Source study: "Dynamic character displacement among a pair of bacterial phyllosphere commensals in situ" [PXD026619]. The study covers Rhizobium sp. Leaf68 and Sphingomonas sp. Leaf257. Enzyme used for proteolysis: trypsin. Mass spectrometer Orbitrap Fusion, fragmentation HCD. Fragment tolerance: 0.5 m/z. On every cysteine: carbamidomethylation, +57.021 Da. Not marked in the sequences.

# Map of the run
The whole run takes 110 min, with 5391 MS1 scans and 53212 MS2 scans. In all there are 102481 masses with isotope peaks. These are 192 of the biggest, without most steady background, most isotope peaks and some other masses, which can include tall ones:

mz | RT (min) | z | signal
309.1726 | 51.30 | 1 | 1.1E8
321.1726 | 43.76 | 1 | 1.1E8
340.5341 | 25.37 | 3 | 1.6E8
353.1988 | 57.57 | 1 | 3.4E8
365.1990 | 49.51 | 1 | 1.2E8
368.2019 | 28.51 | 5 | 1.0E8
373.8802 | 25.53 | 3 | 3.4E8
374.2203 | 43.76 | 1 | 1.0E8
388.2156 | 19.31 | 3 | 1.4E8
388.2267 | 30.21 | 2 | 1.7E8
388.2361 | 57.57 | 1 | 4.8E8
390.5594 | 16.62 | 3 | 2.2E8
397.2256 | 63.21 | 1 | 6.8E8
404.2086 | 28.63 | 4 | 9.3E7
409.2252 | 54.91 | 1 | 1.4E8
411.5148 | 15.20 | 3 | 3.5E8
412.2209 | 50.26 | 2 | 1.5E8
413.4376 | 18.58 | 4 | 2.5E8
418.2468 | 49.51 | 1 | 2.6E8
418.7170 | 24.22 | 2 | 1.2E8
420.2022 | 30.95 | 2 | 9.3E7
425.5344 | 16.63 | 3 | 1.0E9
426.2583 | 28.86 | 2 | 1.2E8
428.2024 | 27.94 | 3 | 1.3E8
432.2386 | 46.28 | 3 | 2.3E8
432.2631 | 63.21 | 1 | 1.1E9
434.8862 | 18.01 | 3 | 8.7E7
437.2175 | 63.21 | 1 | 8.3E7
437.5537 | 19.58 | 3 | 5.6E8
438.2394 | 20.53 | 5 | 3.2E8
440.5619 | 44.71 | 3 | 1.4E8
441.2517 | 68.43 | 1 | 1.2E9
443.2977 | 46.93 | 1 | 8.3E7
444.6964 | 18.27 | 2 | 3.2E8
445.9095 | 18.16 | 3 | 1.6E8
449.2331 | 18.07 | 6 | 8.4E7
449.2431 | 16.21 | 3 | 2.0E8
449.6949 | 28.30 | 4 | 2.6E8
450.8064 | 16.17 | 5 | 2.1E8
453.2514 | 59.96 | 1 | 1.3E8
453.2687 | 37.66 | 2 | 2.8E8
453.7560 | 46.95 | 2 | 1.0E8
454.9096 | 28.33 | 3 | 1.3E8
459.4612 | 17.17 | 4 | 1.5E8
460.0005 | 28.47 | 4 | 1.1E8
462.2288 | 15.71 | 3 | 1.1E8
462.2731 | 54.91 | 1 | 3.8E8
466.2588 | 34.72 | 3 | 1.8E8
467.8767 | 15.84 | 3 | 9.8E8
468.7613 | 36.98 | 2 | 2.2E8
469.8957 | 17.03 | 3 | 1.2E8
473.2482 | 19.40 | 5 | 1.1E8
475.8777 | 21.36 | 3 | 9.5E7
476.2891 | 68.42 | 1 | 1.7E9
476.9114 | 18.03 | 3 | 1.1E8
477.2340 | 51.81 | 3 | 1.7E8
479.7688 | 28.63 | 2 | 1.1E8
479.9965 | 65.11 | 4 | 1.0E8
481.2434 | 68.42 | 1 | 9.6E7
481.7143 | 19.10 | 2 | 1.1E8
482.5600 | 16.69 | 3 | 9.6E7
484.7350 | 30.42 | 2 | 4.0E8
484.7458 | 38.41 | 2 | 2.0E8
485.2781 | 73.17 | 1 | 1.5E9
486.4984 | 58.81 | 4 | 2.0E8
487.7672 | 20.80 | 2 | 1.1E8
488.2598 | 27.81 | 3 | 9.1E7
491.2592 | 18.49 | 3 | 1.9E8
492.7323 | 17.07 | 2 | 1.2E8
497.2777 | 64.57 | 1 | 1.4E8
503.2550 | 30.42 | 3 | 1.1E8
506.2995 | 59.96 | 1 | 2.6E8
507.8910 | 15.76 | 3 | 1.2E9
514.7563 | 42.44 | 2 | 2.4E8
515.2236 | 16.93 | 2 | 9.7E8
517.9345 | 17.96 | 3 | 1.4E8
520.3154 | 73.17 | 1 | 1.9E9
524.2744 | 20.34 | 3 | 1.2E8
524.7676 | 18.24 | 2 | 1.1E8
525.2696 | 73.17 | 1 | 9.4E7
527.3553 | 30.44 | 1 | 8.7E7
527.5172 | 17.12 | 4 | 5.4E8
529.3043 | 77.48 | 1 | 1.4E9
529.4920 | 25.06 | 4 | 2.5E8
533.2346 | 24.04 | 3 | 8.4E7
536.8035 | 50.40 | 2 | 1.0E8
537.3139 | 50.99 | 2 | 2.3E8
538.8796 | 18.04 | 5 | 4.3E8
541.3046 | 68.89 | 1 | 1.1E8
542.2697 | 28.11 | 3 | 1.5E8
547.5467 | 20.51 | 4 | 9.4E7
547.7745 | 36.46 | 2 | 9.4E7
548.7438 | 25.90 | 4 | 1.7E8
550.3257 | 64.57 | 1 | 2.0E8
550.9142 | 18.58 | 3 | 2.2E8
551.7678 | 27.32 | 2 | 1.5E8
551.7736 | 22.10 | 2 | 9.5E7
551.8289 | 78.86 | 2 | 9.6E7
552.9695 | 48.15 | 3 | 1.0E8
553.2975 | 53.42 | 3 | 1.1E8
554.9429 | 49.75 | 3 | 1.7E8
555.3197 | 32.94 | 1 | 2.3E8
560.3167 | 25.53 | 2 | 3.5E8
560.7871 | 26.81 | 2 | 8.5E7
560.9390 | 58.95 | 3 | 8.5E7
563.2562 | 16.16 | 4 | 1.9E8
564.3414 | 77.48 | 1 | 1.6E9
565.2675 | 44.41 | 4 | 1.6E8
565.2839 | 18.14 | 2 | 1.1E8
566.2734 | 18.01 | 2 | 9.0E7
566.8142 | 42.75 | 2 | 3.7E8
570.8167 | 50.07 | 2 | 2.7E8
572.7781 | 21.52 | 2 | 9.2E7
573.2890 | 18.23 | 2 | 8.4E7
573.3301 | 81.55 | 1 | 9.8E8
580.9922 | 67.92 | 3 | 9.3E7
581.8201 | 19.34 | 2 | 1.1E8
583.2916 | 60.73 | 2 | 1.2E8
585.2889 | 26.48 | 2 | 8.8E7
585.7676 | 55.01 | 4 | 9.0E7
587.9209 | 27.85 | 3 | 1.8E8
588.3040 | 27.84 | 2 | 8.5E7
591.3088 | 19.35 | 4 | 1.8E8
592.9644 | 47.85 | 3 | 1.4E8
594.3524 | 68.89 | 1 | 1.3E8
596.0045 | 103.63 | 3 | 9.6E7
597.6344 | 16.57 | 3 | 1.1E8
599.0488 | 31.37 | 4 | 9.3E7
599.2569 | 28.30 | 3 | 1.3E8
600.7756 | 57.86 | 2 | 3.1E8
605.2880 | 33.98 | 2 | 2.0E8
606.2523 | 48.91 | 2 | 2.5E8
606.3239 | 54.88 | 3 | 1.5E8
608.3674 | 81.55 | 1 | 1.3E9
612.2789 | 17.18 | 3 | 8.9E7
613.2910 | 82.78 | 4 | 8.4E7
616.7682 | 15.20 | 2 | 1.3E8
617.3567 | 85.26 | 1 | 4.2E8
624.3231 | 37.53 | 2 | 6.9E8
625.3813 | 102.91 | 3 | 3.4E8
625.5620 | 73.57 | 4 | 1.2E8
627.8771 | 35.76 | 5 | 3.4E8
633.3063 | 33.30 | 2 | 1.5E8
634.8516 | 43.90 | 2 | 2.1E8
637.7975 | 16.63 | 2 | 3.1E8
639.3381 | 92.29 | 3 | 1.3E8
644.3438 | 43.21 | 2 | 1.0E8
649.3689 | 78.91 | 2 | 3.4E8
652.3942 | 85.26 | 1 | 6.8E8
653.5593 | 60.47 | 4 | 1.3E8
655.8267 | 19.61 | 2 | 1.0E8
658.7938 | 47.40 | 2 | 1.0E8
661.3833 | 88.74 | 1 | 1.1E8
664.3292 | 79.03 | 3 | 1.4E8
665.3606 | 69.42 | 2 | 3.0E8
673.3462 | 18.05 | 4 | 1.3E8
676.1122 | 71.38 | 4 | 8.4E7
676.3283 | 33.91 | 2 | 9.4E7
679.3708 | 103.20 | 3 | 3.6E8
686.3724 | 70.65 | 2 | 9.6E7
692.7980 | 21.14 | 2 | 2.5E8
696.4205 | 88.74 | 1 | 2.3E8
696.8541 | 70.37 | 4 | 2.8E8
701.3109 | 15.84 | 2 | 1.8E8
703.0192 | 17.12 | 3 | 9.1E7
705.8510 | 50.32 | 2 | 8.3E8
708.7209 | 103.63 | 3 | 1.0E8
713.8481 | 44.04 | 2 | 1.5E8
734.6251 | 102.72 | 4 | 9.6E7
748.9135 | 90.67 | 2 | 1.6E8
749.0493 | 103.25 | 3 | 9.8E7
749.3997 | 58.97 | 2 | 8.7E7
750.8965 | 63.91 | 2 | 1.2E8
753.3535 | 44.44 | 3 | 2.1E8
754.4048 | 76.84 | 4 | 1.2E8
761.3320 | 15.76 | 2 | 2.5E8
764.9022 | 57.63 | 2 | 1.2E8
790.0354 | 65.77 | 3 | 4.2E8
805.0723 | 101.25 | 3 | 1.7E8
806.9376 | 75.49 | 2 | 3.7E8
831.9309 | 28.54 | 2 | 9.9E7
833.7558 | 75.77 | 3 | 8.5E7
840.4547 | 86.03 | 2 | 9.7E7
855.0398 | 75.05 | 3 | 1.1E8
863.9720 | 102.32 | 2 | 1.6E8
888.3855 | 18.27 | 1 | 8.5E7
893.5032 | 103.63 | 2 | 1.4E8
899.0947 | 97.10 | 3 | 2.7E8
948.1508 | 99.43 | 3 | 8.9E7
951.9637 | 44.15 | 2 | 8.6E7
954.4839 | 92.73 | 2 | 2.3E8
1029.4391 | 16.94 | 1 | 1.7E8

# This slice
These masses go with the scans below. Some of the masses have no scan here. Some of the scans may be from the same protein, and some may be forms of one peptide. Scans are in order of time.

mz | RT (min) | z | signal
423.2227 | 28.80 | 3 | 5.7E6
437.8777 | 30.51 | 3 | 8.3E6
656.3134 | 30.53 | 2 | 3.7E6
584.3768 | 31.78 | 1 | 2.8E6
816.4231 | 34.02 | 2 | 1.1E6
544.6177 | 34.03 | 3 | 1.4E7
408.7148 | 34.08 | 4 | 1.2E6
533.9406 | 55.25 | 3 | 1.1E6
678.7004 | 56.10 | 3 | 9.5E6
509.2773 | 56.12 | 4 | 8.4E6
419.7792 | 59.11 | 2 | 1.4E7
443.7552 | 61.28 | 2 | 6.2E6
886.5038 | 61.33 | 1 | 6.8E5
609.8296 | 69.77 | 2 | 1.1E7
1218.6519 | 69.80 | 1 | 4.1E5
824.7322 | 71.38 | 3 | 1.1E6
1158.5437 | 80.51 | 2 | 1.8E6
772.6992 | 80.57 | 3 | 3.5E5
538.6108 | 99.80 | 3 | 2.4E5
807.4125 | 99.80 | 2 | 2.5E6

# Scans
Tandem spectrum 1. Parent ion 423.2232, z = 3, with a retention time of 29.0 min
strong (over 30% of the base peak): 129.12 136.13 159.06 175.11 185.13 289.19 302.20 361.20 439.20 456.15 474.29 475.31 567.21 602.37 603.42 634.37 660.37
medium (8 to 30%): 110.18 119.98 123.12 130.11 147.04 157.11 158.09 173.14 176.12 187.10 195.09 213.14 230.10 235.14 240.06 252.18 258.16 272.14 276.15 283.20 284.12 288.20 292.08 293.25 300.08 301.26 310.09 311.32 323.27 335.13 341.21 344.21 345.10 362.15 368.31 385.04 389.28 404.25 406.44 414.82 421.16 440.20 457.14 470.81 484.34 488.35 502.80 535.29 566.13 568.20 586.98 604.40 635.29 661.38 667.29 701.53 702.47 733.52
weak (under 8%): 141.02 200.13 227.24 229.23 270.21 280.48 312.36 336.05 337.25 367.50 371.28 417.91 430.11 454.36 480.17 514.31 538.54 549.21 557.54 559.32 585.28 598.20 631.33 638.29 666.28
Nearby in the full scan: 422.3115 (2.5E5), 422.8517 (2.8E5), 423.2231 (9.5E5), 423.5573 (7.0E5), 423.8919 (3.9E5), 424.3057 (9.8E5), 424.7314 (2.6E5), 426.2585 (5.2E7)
Matched peaks: y1 +R at 175.11 | y2 +W at 361.20 | y3 +I at 474.29 | y4 +K at 602.37 | y5 +V at 701.53 | b2 +HG at 195.09 | b3 +D at 310.09 | b4 +E at 439.20 | b5 +Q at 567.21 | b6 +V at 666.28 | b8^2 +KI at 454.36 | y1-H2O at 157.11 | y1-NH3 at 158.09 | y2-NH3 at 344.21 | b3-H2O at 292.08 | b4-H2O at 421.16 | b5-H2O at 549.21 | imm W at 159.06 | b5 13C at 568.20
Proposed sequence: HGDEQVKIWR, probability 99%

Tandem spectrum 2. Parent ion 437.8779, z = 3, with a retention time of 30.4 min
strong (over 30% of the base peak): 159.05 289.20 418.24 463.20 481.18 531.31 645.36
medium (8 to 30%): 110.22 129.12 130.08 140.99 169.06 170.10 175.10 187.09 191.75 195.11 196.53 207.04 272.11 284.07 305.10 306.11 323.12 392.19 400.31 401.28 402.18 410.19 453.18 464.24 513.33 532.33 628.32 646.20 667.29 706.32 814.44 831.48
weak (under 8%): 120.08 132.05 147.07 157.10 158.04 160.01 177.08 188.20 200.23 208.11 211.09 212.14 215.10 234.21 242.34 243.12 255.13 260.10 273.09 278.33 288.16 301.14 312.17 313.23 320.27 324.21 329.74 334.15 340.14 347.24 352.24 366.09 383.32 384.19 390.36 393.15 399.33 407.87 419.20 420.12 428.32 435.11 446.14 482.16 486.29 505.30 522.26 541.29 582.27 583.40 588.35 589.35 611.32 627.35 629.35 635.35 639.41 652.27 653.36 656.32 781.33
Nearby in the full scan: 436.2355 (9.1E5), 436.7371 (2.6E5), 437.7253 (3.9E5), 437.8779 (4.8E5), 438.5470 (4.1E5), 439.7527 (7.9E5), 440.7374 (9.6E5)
Matched peaks: y1 +R at 175.10 | y2 +N at 289.20 | y3 +E at 418.24 | y4 +L at 531.31 | y5 +N at 645.36 | y6 +W at 831.48 | b2 +HG at 195.11 | b3 +Q at 323.12 | b4 +S at 410.19 | b5 +A at 481.18 | b6 +W at 667.29 | b7 +N at 781.33 | y2-NH3 at 272.11 | y4-H2O at 513.33 | y5-NH3 at 628.32 | y6-NH3 at 814.44 | b2-H2O at 177.08 | b3-H2O at 305.10 | b4-H2O at 392.19 | b5-H2O at 463.20 | imm W at 159.05 | y3 13C at 419.20 | b5-H2O 13C at 464.24 | b5 13C at 482.16 | y4 13C at 532.33 | y5-NH3 13C at 629.35 | y5 13C at 646.20
Proposed sequence: HGQSAWNLENR, probability 99%

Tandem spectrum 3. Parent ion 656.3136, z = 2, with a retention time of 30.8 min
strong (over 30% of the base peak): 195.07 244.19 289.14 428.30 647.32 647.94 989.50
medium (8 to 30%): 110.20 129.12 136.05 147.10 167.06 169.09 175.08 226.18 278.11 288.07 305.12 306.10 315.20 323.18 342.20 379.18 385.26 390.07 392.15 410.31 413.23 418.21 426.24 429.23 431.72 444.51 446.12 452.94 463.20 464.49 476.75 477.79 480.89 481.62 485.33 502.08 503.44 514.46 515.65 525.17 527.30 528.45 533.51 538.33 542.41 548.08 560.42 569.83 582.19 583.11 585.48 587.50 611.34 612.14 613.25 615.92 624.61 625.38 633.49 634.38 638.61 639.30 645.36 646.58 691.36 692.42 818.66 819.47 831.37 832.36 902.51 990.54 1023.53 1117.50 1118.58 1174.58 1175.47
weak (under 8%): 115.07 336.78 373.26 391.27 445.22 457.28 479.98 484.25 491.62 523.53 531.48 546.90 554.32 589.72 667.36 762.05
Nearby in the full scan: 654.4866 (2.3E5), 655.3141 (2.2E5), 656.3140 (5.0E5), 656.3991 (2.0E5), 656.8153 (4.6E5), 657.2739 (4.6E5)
Same neutral mass as scan 2, in a different charge state and at about the same time. Recurring here: that scan's b4, b6, y1, y2, y3, y4, y5 and y6.
Matched peaks: y1 +R at 175.08 | y2 +N at 289.14 | y3 +E at 418.21 | y4 +L at 531.48 | y5 +N at 645.36 | y6 +W at 831.37 | y7 +A at 902.51 | y8 +S at 989.50 | y9 +Q at 1117.50 | y10 +G at 1174.58 | b2 +HG at 195.07 | b3 +Q at 323.18 | b4 +S at 410.31 | b6 +AW at 667.36 | b9 +NLE at 1023.53 | b3-H2O at 305.12 | b4-H2O at 392.15 | b5-H2O at 463.20 | a2 at 167.06 | p-H2O^2 at 647.32 | y6 13C at 832.36 | y8 13C at 990.54 | y9 13C at 1118.58 | y10 13C at 1175.47
Proposed sequence: HGQSAWNLENR, probability 99%

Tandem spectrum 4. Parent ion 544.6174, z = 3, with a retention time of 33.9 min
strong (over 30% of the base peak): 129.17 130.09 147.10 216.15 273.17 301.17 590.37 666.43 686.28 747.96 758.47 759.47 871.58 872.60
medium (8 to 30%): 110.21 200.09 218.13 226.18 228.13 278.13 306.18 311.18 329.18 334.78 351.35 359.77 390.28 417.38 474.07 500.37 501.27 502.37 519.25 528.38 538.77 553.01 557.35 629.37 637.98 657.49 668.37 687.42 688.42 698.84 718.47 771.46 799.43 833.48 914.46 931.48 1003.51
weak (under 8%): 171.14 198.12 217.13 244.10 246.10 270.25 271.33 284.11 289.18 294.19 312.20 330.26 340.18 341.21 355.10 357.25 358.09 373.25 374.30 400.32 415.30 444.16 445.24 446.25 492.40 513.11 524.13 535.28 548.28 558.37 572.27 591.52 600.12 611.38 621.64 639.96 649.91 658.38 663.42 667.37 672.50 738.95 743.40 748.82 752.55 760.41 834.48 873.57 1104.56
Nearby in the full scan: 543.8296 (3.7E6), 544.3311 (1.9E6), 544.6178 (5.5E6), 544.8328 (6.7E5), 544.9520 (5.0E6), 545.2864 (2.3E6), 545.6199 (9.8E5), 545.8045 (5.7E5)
Matched peaks: y1 +K at 147.10 | y2 +A at 218.13 | y3 +A at 289.18 | y4 +T at 390.28 | y5 +E at 519.25 | y6 +A at 590.37 | y7 +K at 718.47 | y7^2 at 359.77 | y8 +D at 833.48 | y8^2 at 417.38 | y9^2 +L at 474.07 | y10 +G at 1003.51 | y11 +T at 1104.56 | y11^2 at 553.01 | y13^2 +GL at 637.98 | y14^2 +G at 666.43 | y15^2 +Y at 747.96 | b2 +HY at 301.17 | b3 +G at 358.09 | b4 +G at 415.30 | b5 +L at 528.38 | b6 +T at 629.37 | b7 +G at 686.28 | b8 +L at 799.43 | b8^2 at 400.32 | b9 +D at 914.46 | b11^2 +KA at 557.35 | b13^2 +ET at 672.50 | b15^2 +AA at 743.40 | y1-H2O at 129.17 | y2-H2O at 200.09 | y4-NH3 at 373.25 | y5-H2O at 501.27 | y14-H2O^2 at 657.49 | b3-H2O at 340.18 | b6-H2O at 611.38 | b7-H2O at 668.37 | b14-H2O^2 at 698.84 | a2 at 273.17 | y10^2 or y5-NH3 at 502.37 | p-H2O^3 at 538.77 | y6 13C at 591.52 | y8 13C at 834.48
Proposed sequence: HYGGLTGLDKAETAAK, probability 99%

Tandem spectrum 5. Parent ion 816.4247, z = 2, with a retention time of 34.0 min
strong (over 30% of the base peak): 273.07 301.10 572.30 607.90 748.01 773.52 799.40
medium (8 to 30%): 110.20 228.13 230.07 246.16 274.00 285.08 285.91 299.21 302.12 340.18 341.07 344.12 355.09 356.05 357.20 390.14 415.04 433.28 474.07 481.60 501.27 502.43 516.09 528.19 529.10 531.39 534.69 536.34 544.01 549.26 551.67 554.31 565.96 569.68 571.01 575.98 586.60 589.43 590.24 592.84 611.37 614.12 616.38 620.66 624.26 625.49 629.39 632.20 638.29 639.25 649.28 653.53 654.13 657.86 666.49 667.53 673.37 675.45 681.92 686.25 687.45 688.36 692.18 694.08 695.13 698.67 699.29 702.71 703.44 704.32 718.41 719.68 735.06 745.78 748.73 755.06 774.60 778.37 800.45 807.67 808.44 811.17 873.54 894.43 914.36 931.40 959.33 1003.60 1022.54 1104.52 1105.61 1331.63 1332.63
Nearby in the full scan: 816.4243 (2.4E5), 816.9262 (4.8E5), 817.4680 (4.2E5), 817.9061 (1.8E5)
Same neutral mass as scan 4, in a different charge state and at about the same time. Shared peaks include scan 4's b9, y4, y6, y7, y10, y11, y14^2 and y15^2.
Matched peaks: y4 at 390.14 | y6 +AE at 590.24 | y7 +K at 718.41 | y10 +GLD at 1003.60 | y11 +T at 1104.52 | y14 +GGL at 1331.63 | y14^2 at 666.49 | y15^2 +Y at 748.01 | b2 +HY at 301.10 | b4 +GG at 415.04 | b5 +L at 528.19 | b7 +TG at 686.25 | b8 +L at 799.40 | b9 +D at 914.36 | y5-H2O at 501.27 | y6-H2O at 572.30 | b3-H2O at 340.18 | a2 at 273.07 | p-H2O^2 at 807.67 | b8 13C at 800.45 | y11 13C at 1105.61 | y14 13C at 1332.63
Proposed sequence: HYGGLTGLDKAETAAK, probability 99%

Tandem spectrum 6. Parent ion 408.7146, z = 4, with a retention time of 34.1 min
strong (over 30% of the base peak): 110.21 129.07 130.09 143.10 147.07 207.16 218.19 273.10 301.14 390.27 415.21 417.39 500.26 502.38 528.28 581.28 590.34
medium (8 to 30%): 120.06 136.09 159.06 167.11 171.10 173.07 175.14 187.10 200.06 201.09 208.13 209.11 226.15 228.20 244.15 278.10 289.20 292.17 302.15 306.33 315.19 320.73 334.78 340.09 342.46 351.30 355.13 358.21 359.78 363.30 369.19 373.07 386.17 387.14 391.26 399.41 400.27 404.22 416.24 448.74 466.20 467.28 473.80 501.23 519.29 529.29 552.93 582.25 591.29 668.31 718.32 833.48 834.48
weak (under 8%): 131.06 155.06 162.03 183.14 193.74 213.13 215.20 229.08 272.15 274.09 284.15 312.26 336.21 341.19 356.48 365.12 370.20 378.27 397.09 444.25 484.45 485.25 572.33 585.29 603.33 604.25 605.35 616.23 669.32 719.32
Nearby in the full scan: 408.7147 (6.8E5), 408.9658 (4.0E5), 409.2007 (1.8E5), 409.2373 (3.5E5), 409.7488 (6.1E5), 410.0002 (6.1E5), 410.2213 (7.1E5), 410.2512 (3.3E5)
Same neutral mass as scan 4, at another charge and at about the same time. Recurring here: that scan's y5, y6, y7, y7^2, y8, y8^2, y9^2 and y11^2.
Matched peaks: y1 +K at 147.07 | y2 +A at 218.19 | y3 +A at 289.20 | y4 +T at 390.27 | y5 +E at 519.29 | y6 +A at 590.34 | y7 +K at 718.32 | y7^2 at 359.78 | y8 +D at 833.48 | y8^2 at 417.39 | y9^2 +L at 473.80 | y10^2 +G at 502.38 | y11^2 +T at 552.93 | b2 +HY at 301.14 | b3 +G at 358.21 | b4 +G at 415.21 | b5 +L at 528.28 | b6^2 +T at 315.19 | y1-H2O at 129.07 | y3-NH3 at 272.15 | y6-H2O at 572.33 | b7-H2O at 668.31 | a2 at 273.10 | b9-H2O^2 or b13^3 at 448.74 | imm H at 110.21 | imm Y at 136.09 | y4 13C at 391.26 | b4 13C at 416.24 | b5 13C at 529.29 | y6 13C at 591.29 | y7 13C at 719.32 | y8 13C at 834.48
Proposed sequence: HYGGLTGLDKAETAAK, probability 99%

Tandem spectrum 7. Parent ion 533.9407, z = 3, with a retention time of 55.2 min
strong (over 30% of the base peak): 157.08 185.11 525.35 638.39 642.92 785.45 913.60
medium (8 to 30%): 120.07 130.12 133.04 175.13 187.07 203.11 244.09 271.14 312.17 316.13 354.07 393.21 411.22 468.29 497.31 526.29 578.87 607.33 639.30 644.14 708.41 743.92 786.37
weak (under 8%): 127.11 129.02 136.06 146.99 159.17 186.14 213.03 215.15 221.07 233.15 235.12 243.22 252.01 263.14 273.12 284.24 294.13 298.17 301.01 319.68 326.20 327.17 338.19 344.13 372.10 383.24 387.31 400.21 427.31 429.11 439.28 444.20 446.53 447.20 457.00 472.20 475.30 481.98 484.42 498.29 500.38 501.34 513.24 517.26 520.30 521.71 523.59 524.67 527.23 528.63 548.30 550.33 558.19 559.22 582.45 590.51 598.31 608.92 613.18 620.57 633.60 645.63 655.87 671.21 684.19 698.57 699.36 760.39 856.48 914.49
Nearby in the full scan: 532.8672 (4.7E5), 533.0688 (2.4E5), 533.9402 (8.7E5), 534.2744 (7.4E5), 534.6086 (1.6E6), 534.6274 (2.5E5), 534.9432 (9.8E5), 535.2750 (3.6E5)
Matched peaks: y1 +R at 175.13 | y2 +H at 312.17 | y3 +V at 411.22 | y4 +G at 468.29 | y5 +G at 525.35 | y6 +I at 638.39 | y7 +F at 785.45 | y8 +A at 856.48 | y9 +G at 913.60 | y11^2 +GE at 550.33 | y12^2 +G at 578.87 | y13^2 +G at 607.33 | y14^2 +A at 642.92 | y15^2 +M at 708.41 | y16^2 +A at 743.92 | b2 +LA at 185.11 | b3 +M at 316.13 | b4 +A at 387.31 | b5 +G at 444.20 | b6 +G at 501.34 | b3-H2O at 298.17 | y1-H2O or a2 at 157.08 | y3-H2O or y7^2 at 393.21 | imm F at 120.07 | y5 13C at 526.29 | y6 13C at 639.30 | y7 13C at 786.37 | y9 13C at 914.49
Proposed sequence: LAMAGGGEGAFIGGVHR, probability 99%

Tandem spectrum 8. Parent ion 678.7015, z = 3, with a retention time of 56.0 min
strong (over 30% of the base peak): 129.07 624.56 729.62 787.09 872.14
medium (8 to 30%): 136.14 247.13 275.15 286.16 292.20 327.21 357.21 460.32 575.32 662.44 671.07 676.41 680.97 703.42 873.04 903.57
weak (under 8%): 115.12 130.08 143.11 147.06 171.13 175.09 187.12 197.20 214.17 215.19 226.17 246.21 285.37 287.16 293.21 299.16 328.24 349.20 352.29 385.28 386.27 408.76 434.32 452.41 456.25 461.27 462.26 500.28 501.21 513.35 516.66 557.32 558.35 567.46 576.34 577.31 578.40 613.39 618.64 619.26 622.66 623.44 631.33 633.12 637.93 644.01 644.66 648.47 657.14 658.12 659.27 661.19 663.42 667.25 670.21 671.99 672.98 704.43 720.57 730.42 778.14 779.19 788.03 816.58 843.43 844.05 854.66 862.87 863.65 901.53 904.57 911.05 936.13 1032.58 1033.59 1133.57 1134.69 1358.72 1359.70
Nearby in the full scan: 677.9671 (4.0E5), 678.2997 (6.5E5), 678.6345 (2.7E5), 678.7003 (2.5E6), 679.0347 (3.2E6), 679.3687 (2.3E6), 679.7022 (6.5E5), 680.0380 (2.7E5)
Matched peaks: y2 +AR at 246.21 | y4 +TI at 460.32 | y5 +D at 575.32 | y6 +K at 703.42 | y7 +L at 816.58 | y8 +S at 903.57 | y9 +E at 1032.58 | y10 +T at 1133.57 | y10^2 at 567.46 | y11^2 +Q at 631.33 | y12 +P at 1358.72 | y13^2 +V at 729.62 | y14^2 +D at 787.09 | y16^2 +GI at 872.14 | y17^2 +K at 936.13 | y17^3 at 624.56 | b2 +YK at 292.20 | b3 +G at 349.20 | b4 +I at 462.26 | b5 +D at 577.31 | b6 +V at 676.41 | b8 +PQ at 901.53 | y12-H2O^2 at 671.07 | b2-NH3 at 275.15 | imm Y at 136.14 | y4 13C at 461.27 | y5 13C at 576.34 | b5 13C at 578.40 | y6 13C at 704.43 | y8 13C at 904.57 | y9 13C at 1033.59 | y10 13C at 1134.69 | y12 13C at 1359.70
Proposed sequence: YKGIDVPQTESLKDTIAR, probability 99%

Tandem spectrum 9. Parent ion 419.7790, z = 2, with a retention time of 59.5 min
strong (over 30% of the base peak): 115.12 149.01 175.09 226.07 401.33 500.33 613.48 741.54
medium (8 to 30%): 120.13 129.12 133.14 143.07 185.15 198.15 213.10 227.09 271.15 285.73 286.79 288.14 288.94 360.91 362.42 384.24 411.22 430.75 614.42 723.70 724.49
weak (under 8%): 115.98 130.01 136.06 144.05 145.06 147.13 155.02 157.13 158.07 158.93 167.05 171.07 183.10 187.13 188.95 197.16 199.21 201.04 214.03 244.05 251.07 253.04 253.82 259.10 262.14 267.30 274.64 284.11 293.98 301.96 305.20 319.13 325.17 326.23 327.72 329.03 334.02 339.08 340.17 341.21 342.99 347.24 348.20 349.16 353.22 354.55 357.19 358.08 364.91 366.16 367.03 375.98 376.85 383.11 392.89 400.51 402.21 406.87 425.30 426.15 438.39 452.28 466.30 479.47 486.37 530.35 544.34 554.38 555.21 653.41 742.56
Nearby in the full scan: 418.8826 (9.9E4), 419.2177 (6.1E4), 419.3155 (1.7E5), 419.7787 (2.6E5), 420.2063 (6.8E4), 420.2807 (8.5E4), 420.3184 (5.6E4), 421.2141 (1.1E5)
Matched peaks: y1 +R at 175.09 | y2 +I at 288.14 | y3 +L at 401.33 | y4 +V at 500.33 | y5 +L at 613.48 | y6 +Q at 741.54 | b2 +PQ at 226.07 | y1-H2O at 157.13 | y1-NH3 at 158.07 | y2-NH3 at 271.15 | y3-NH3 at 384.24 | y6-NH3 at 724.49 | a2 at 198.15 | y3 13C at 402.21 | y5 13C at 614.42 | y6 13C at 742.56
Proposed sequence: PQLVLIR, probability 99%

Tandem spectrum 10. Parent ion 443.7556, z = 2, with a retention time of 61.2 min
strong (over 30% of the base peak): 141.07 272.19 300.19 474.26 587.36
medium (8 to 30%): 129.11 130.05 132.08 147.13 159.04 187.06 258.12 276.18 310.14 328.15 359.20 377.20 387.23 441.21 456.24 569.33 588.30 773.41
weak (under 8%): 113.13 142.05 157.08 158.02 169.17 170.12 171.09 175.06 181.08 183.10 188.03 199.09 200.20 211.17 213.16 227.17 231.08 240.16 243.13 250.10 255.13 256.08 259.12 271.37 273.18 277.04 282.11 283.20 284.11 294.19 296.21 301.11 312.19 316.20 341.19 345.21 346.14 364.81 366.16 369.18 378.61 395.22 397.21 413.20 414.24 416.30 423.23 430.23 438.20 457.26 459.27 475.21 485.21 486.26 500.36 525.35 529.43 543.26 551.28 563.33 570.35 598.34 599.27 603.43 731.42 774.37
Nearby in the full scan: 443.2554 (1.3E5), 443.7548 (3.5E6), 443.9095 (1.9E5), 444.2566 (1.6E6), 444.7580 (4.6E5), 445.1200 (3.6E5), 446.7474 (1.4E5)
Matched peaks: y1 +K at 147.13 | y2 +E at 276.18 | y3 +T at 377.20 | y4 +P at 474.26 | y5 +L at 587.36 | y5^2 at 294.19 | y6 +W at 773.41 | y6^2 at 387.23 | b2 +LW at 300.19 | b3 +L at 413.20 | y1-H2O at 129.11 | y1-NH3 at 130.05 | y2-H2O at 258.12 | y3-H2O at 359.20 | y4-H2O at 456.24 | y5-H2O at 569.33 | a2 at 272.19 | imm W at 159.04 | b3 13C at 414.24 | y4 13C at 475.21 | y5 13C at 588.30 | y6 13C at 774.37
Proposed sequence: LWLPTEK, probability 95%

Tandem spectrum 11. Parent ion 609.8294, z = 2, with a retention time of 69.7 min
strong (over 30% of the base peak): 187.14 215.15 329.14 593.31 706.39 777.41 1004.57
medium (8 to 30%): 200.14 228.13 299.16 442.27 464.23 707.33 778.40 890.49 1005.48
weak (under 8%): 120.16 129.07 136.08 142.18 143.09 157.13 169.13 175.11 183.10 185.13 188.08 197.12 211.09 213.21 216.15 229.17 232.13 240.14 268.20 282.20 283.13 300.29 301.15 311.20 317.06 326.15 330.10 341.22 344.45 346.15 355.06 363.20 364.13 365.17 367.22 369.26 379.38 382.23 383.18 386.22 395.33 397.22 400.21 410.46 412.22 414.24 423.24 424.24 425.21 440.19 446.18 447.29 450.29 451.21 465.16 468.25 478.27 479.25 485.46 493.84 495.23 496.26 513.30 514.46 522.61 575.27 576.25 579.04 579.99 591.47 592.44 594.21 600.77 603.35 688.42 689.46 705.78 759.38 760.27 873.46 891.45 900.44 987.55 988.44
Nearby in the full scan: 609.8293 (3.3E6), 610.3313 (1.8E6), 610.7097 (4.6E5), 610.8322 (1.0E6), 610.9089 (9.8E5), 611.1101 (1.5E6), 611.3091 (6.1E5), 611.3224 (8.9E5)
Matched peaks: y1 +R at 175.11 | y2 +G at 232.13 | y3 +M at 363.20 | y4 +T at 464.23 | y5 +E at 593.31 | y6 +L at 706.39 | y7 +A at 777.41 | y8 +L at 890.49 | y9 +N at 1004.57 | b2 +TL at 215.15 | b3 +N at 329.14 | b4 +L at 442.27 | b5 +A at 513.30 | y1-H2O at 157.13 | y3-NH3 at 346.15 | y4-NH3 at 447.29 | y5-H2O at 575.27 | y6-H2O at 688.42 | y7-H2O at 759.38 | b3-H2O at 311.20 | b4-H2O at 424.24 | b5-H2O at 495.23 | a2 at 187.14 | a3 at 301.15 | a4 at 414.24 | y3 13C at 364.13 | y4 13C at 465.16 | b5 13C at 514.46 | y5 13C at 594.21 | y6-H2O 13C at 689.46 | y6 13C at 707.33 | y7-H2O 13C at 760.27 | y7 13C at 778.40 | y8 13C at 891.45 | y9 13C at 1005.48
Proposed sequence: TLNLALETMGR, probability 99%

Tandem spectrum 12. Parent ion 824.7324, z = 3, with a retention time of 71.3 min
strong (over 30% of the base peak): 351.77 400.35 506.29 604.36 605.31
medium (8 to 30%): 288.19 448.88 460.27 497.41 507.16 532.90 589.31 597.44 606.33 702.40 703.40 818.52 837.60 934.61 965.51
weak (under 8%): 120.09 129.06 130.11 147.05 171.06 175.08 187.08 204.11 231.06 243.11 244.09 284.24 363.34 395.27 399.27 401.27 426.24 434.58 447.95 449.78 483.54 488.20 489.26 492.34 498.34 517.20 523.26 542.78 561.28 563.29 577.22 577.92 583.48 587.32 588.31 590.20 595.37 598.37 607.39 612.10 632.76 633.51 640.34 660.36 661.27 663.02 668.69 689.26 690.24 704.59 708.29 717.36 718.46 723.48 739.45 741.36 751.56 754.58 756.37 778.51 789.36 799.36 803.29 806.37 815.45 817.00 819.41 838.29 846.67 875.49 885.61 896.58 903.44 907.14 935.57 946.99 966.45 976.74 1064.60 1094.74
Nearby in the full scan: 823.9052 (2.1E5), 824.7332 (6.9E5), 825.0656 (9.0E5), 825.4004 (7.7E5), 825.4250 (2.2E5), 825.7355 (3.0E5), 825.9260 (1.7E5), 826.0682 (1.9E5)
Matched peaks: y1 +R at 175.08 | y2 +I at 288.19 | y5 +SND at 604.36 | y6 +V at 703.40 | y7 +D at 818.52 | y8 +F at 965.51 | y12^2 at 640.34 | y16^2 at 837.60 | y18^2 +PP at 934.61 | b2 +RS at 244.09 | b4 +FD at 506.29 | b5 +V at 605.31 | b6 +P at 702.40 | b6^2 at 351.77 | b7 +P at 799.36 | b7^2 at 400.35 | b8 +P at 896.58 | b8^2 at 448.88 | b9^2 +P at 497.41 | b10 +A at 1064.60 | b10^2 at 532.90 | b11^2 +E at 597.44 | b4-NH3 at 489.26 | imm F at 120.09 | b4 13C at 507.16 | b5 13C at 606.33 | y6 13C at 704.59 | y7 13C at 819.41 | y8 13C at 966.45
Proposed sequence: RSFDVPPPPAEAGGEFDVSNDIR, probability 99%

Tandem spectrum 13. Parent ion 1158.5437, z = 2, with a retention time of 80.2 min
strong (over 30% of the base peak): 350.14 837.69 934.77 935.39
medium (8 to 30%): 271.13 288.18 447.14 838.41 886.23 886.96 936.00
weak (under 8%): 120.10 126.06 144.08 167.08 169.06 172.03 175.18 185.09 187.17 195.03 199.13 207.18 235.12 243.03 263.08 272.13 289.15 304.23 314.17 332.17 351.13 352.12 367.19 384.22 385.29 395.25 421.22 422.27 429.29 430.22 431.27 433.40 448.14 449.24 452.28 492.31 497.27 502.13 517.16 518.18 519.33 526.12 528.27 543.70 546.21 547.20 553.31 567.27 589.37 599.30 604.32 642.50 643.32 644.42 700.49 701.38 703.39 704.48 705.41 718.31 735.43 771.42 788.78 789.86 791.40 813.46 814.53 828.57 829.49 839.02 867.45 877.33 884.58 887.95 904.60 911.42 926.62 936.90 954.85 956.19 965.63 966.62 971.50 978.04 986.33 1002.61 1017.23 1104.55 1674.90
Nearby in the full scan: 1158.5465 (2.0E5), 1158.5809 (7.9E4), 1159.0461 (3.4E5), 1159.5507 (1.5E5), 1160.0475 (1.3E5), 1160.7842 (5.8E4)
Compared with scan 12, this peptide measures about 156.10 Da lighter. Shared peaks include scan 12's y1, y2, y5, y6, y16^2 and y18^2. Moved by the same mass: scan 12's b4 to 350.14 (b3 here), b5 to 449.24 (b4 here), b6 to 546.21 (b5 here), b7 to 643.32 (b6 here).
Matched peaks: y1 +R at 175.18 | y2 +I at 288.18 | y5 +SND at 604.32 | y6 +V at 703.39 | y15^2 at 788.78 | y16^2 +P at 837.69 | y17^2 +P at 886.23 | y18^2 +P at 934.77 | b2 +SF at 235.12 | b3 +D at 350.14 | b4 +V at 449.24 | b5 +P at 546.21 | b6 +P at 643.32 | y2-NH3 at 271.13 | a2 at 207.18 | a4 at 421.22 | a5 at 518.18 | b3 13C at 351.13 | b6 13C at 644.42
Proposed sequence: SFDVPPPPAEAGGEFDVSNDIR, probability 99%

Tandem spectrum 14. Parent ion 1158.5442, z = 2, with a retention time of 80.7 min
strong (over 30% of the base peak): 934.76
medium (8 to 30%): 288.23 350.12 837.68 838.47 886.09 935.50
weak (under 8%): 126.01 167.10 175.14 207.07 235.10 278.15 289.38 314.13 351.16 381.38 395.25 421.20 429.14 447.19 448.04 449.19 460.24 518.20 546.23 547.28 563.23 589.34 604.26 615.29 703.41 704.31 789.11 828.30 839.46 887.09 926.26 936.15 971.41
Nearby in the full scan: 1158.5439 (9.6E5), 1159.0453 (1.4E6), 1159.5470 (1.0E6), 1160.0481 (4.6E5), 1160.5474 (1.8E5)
The same precursor as scan 13 and at about the same time. Shared peaks include that scan's y1, y2, y5, y6, y15^2, y16^2, y17^2 and y18^2.
Matched peaks: y1 +R at 175.14 | y2 +I at 288.23 | y5 +SND at 604.26 | y6 +V at 703.41 | y15^2 at 789.11 | y16^2 +P at 837.68 | y17^2 +P at 886.09 | y18^2 +P at 934.76 | b2 +SF at 235.10 | b3 +D at 350.12 | b4 +V at 449.19 | b5 +P at 546.23 | a2 at 207.07 | a4 at 421.20 | b3 13C at 351.16 | y6 13C at 704.31
Proposed sequence: SFDVPPPPAEAGGEFDVSNDIR, probability 90%

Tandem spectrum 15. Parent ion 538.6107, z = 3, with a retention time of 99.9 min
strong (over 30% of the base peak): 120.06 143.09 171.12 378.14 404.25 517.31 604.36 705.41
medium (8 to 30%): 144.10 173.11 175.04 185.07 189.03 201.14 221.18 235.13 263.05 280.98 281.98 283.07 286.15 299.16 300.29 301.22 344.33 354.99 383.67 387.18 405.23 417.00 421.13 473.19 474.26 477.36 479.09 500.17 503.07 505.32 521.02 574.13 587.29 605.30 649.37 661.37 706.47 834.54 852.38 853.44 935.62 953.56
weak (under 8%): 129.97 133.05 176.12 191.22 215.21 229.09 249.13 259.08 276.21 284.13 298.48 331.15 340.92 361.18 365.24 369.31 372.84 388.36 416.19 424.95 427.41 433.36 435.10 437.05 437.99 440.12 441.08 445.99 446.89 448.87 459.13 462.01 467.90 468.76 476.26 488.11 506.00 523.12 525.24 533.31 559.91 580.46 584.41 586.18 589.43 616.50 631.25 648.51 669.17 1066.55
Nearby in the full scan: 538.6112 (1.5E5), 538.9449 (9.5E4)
Matched peaks: y1 +R at 175.04 | y2 +T at 276.21 | y3 +Q at 404.25 | y4 +L at 517.31 | y5 +S at 604.36 | y6 +T at 705.41 | y7 +F at 852.38 | y8 +T at 953.56 | y8^2 at 477.36 | y9 +L at 1066.55 | b2 +GL at 171.12 | b3 +D at 286.15 | b4 +F at 433.36 | b6 +DL at 661.37 | y3-NH3 at 387.18 | y5-NH3 at 587.29 | a2 at 143.09 | imm F at 120.06 | y5 13C at 605.30 | y6 13C at 706.47 | y7 13C at 853.44
Proposed sequence: GLDFDLTFTSLQTR, probability 99%

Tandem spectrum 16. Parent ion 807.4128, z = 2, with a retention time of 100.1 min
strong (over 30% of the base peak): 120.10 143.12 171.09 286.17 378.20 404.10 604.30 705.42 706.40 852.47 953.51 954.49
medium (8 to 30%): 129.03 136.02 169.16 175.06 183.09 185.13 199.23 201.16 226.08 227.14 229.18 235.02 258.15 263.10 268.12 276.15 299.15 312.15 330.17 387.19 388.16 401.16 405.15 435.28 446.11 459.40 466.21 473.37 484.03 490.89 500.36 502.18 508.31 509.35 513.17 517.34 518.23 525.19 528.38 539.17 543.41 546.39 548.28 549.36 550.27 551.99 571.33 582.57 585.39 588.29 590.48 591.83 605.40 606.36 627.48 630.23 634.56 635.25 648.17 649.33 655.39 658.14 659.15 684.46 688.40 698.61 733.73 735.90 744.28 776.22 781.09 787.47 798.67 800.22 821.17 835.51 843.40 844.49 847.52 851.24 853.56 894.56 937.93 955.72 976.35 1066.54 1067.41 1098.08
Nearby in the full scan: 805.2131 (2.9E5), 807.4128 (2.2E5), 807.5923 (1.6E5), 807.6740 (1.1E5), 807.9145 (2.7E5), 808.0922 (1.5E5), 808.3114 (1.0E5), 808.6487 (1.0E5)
Same neutral mass as scan 15, at another charge and at about the same time. Shared peaks include that scan's y2, y3, y4, y5, y6, y7, y8 and y9.
Matched peaks: y1 +R at 175.06 | y2 +T at 276.15 | y3 +Q at 404.10 | y4 +L at 517.34 | y5 +S at 604.30 | y6 +T at 705.42 | y7 +F at 852.47 | y8 +T at 953.51 | y9 +L at 1066.54 | b2 +GL at 171.09 | b3 +D at 286.17 | b5 +FD at 548.28 | y3-NH3 at 387.19 | y6-NH3 at 688.40 | b3-H2O at 268.12 | a2 at 143.12 | a3 or y2-H2O at 258.15 | p-H2O^2 at 798.67 | imm F at 120.10 | b5 13C at 549.36 | y5 13C at 605.40 | y6 13C at 706.40 | y7 13C at 853.56
Proposed sequence: GLDFDLTFTSLQTR, probability 99%

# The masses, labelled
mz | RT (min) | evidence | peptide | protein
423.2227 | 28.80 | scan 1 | HGDEQVKIWR | gpmA
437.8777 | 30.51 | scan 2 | HGQSAWNLENR | gpmA
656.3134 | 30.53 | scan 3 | HGQSAWNLENR | gpmA
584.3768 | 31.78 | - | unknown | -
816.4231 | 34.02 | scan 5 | HYGGLTGLDKAETAAK | gpmA
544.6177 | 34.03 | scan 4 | HYGGLTGLDKAETAAK | gpmA
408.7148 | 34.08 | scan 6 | HYGGLTGLDKAETAAK | gpmA
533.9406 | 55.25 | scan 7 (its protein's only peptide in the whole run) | LAMAGGGEGAFIGGVHR | Gfo/Idh/MocA family oxidoreductase (A0ABU5LPM1) (rests on one peptide)
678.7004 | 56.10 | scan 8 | YKGIDVPQTESLKDTIAR | gpmA
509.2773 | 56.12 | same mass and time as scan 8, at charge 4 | YKGIDVPQTESLKDTIAR | gpmA
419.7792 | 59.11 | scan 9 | PQLVLIR | gpmA
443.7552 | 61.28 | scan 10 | LWLPTEK | gpmA
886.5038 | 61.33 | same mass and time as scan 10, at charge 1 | LWLPTEK | gpmA
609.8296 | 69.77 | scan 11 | TLNLALETMGR | gpmA
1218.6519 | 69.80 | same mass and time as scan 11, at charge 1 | TLNLALETMGR | gpmA
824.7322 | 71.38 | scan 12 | RSFDVPPPPAEAGGEFDVSNDIR | gpmA
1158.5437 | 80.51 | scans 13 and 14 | SFDVPPPPAEAGGEFDVSNDIR | gpmA
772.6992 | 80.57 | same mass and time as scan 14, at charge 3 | SFDVPPPPAEAGGEFDVSNDIR | gpmA
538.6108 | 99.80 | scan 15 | GLDFDLTFTSLQTR | gpmA
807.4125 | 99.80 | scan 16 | GLDFDLTFTSLQTR | gpmA

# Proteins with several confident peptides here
- Scans 1, 2, 3, 4, 5, 6, 8, 9, 10, 11, 12, 13, 14, 15 and 16: 10 peptides of 2,3-bisphosphoglycerate-dependent phosphoglycerate mutase (gpmA, A0A7Y7UT53, Sphingomonas sanguinis). These scans cover residues 2-19, 47-60, 64-81 and 89-155 of its 228 residues.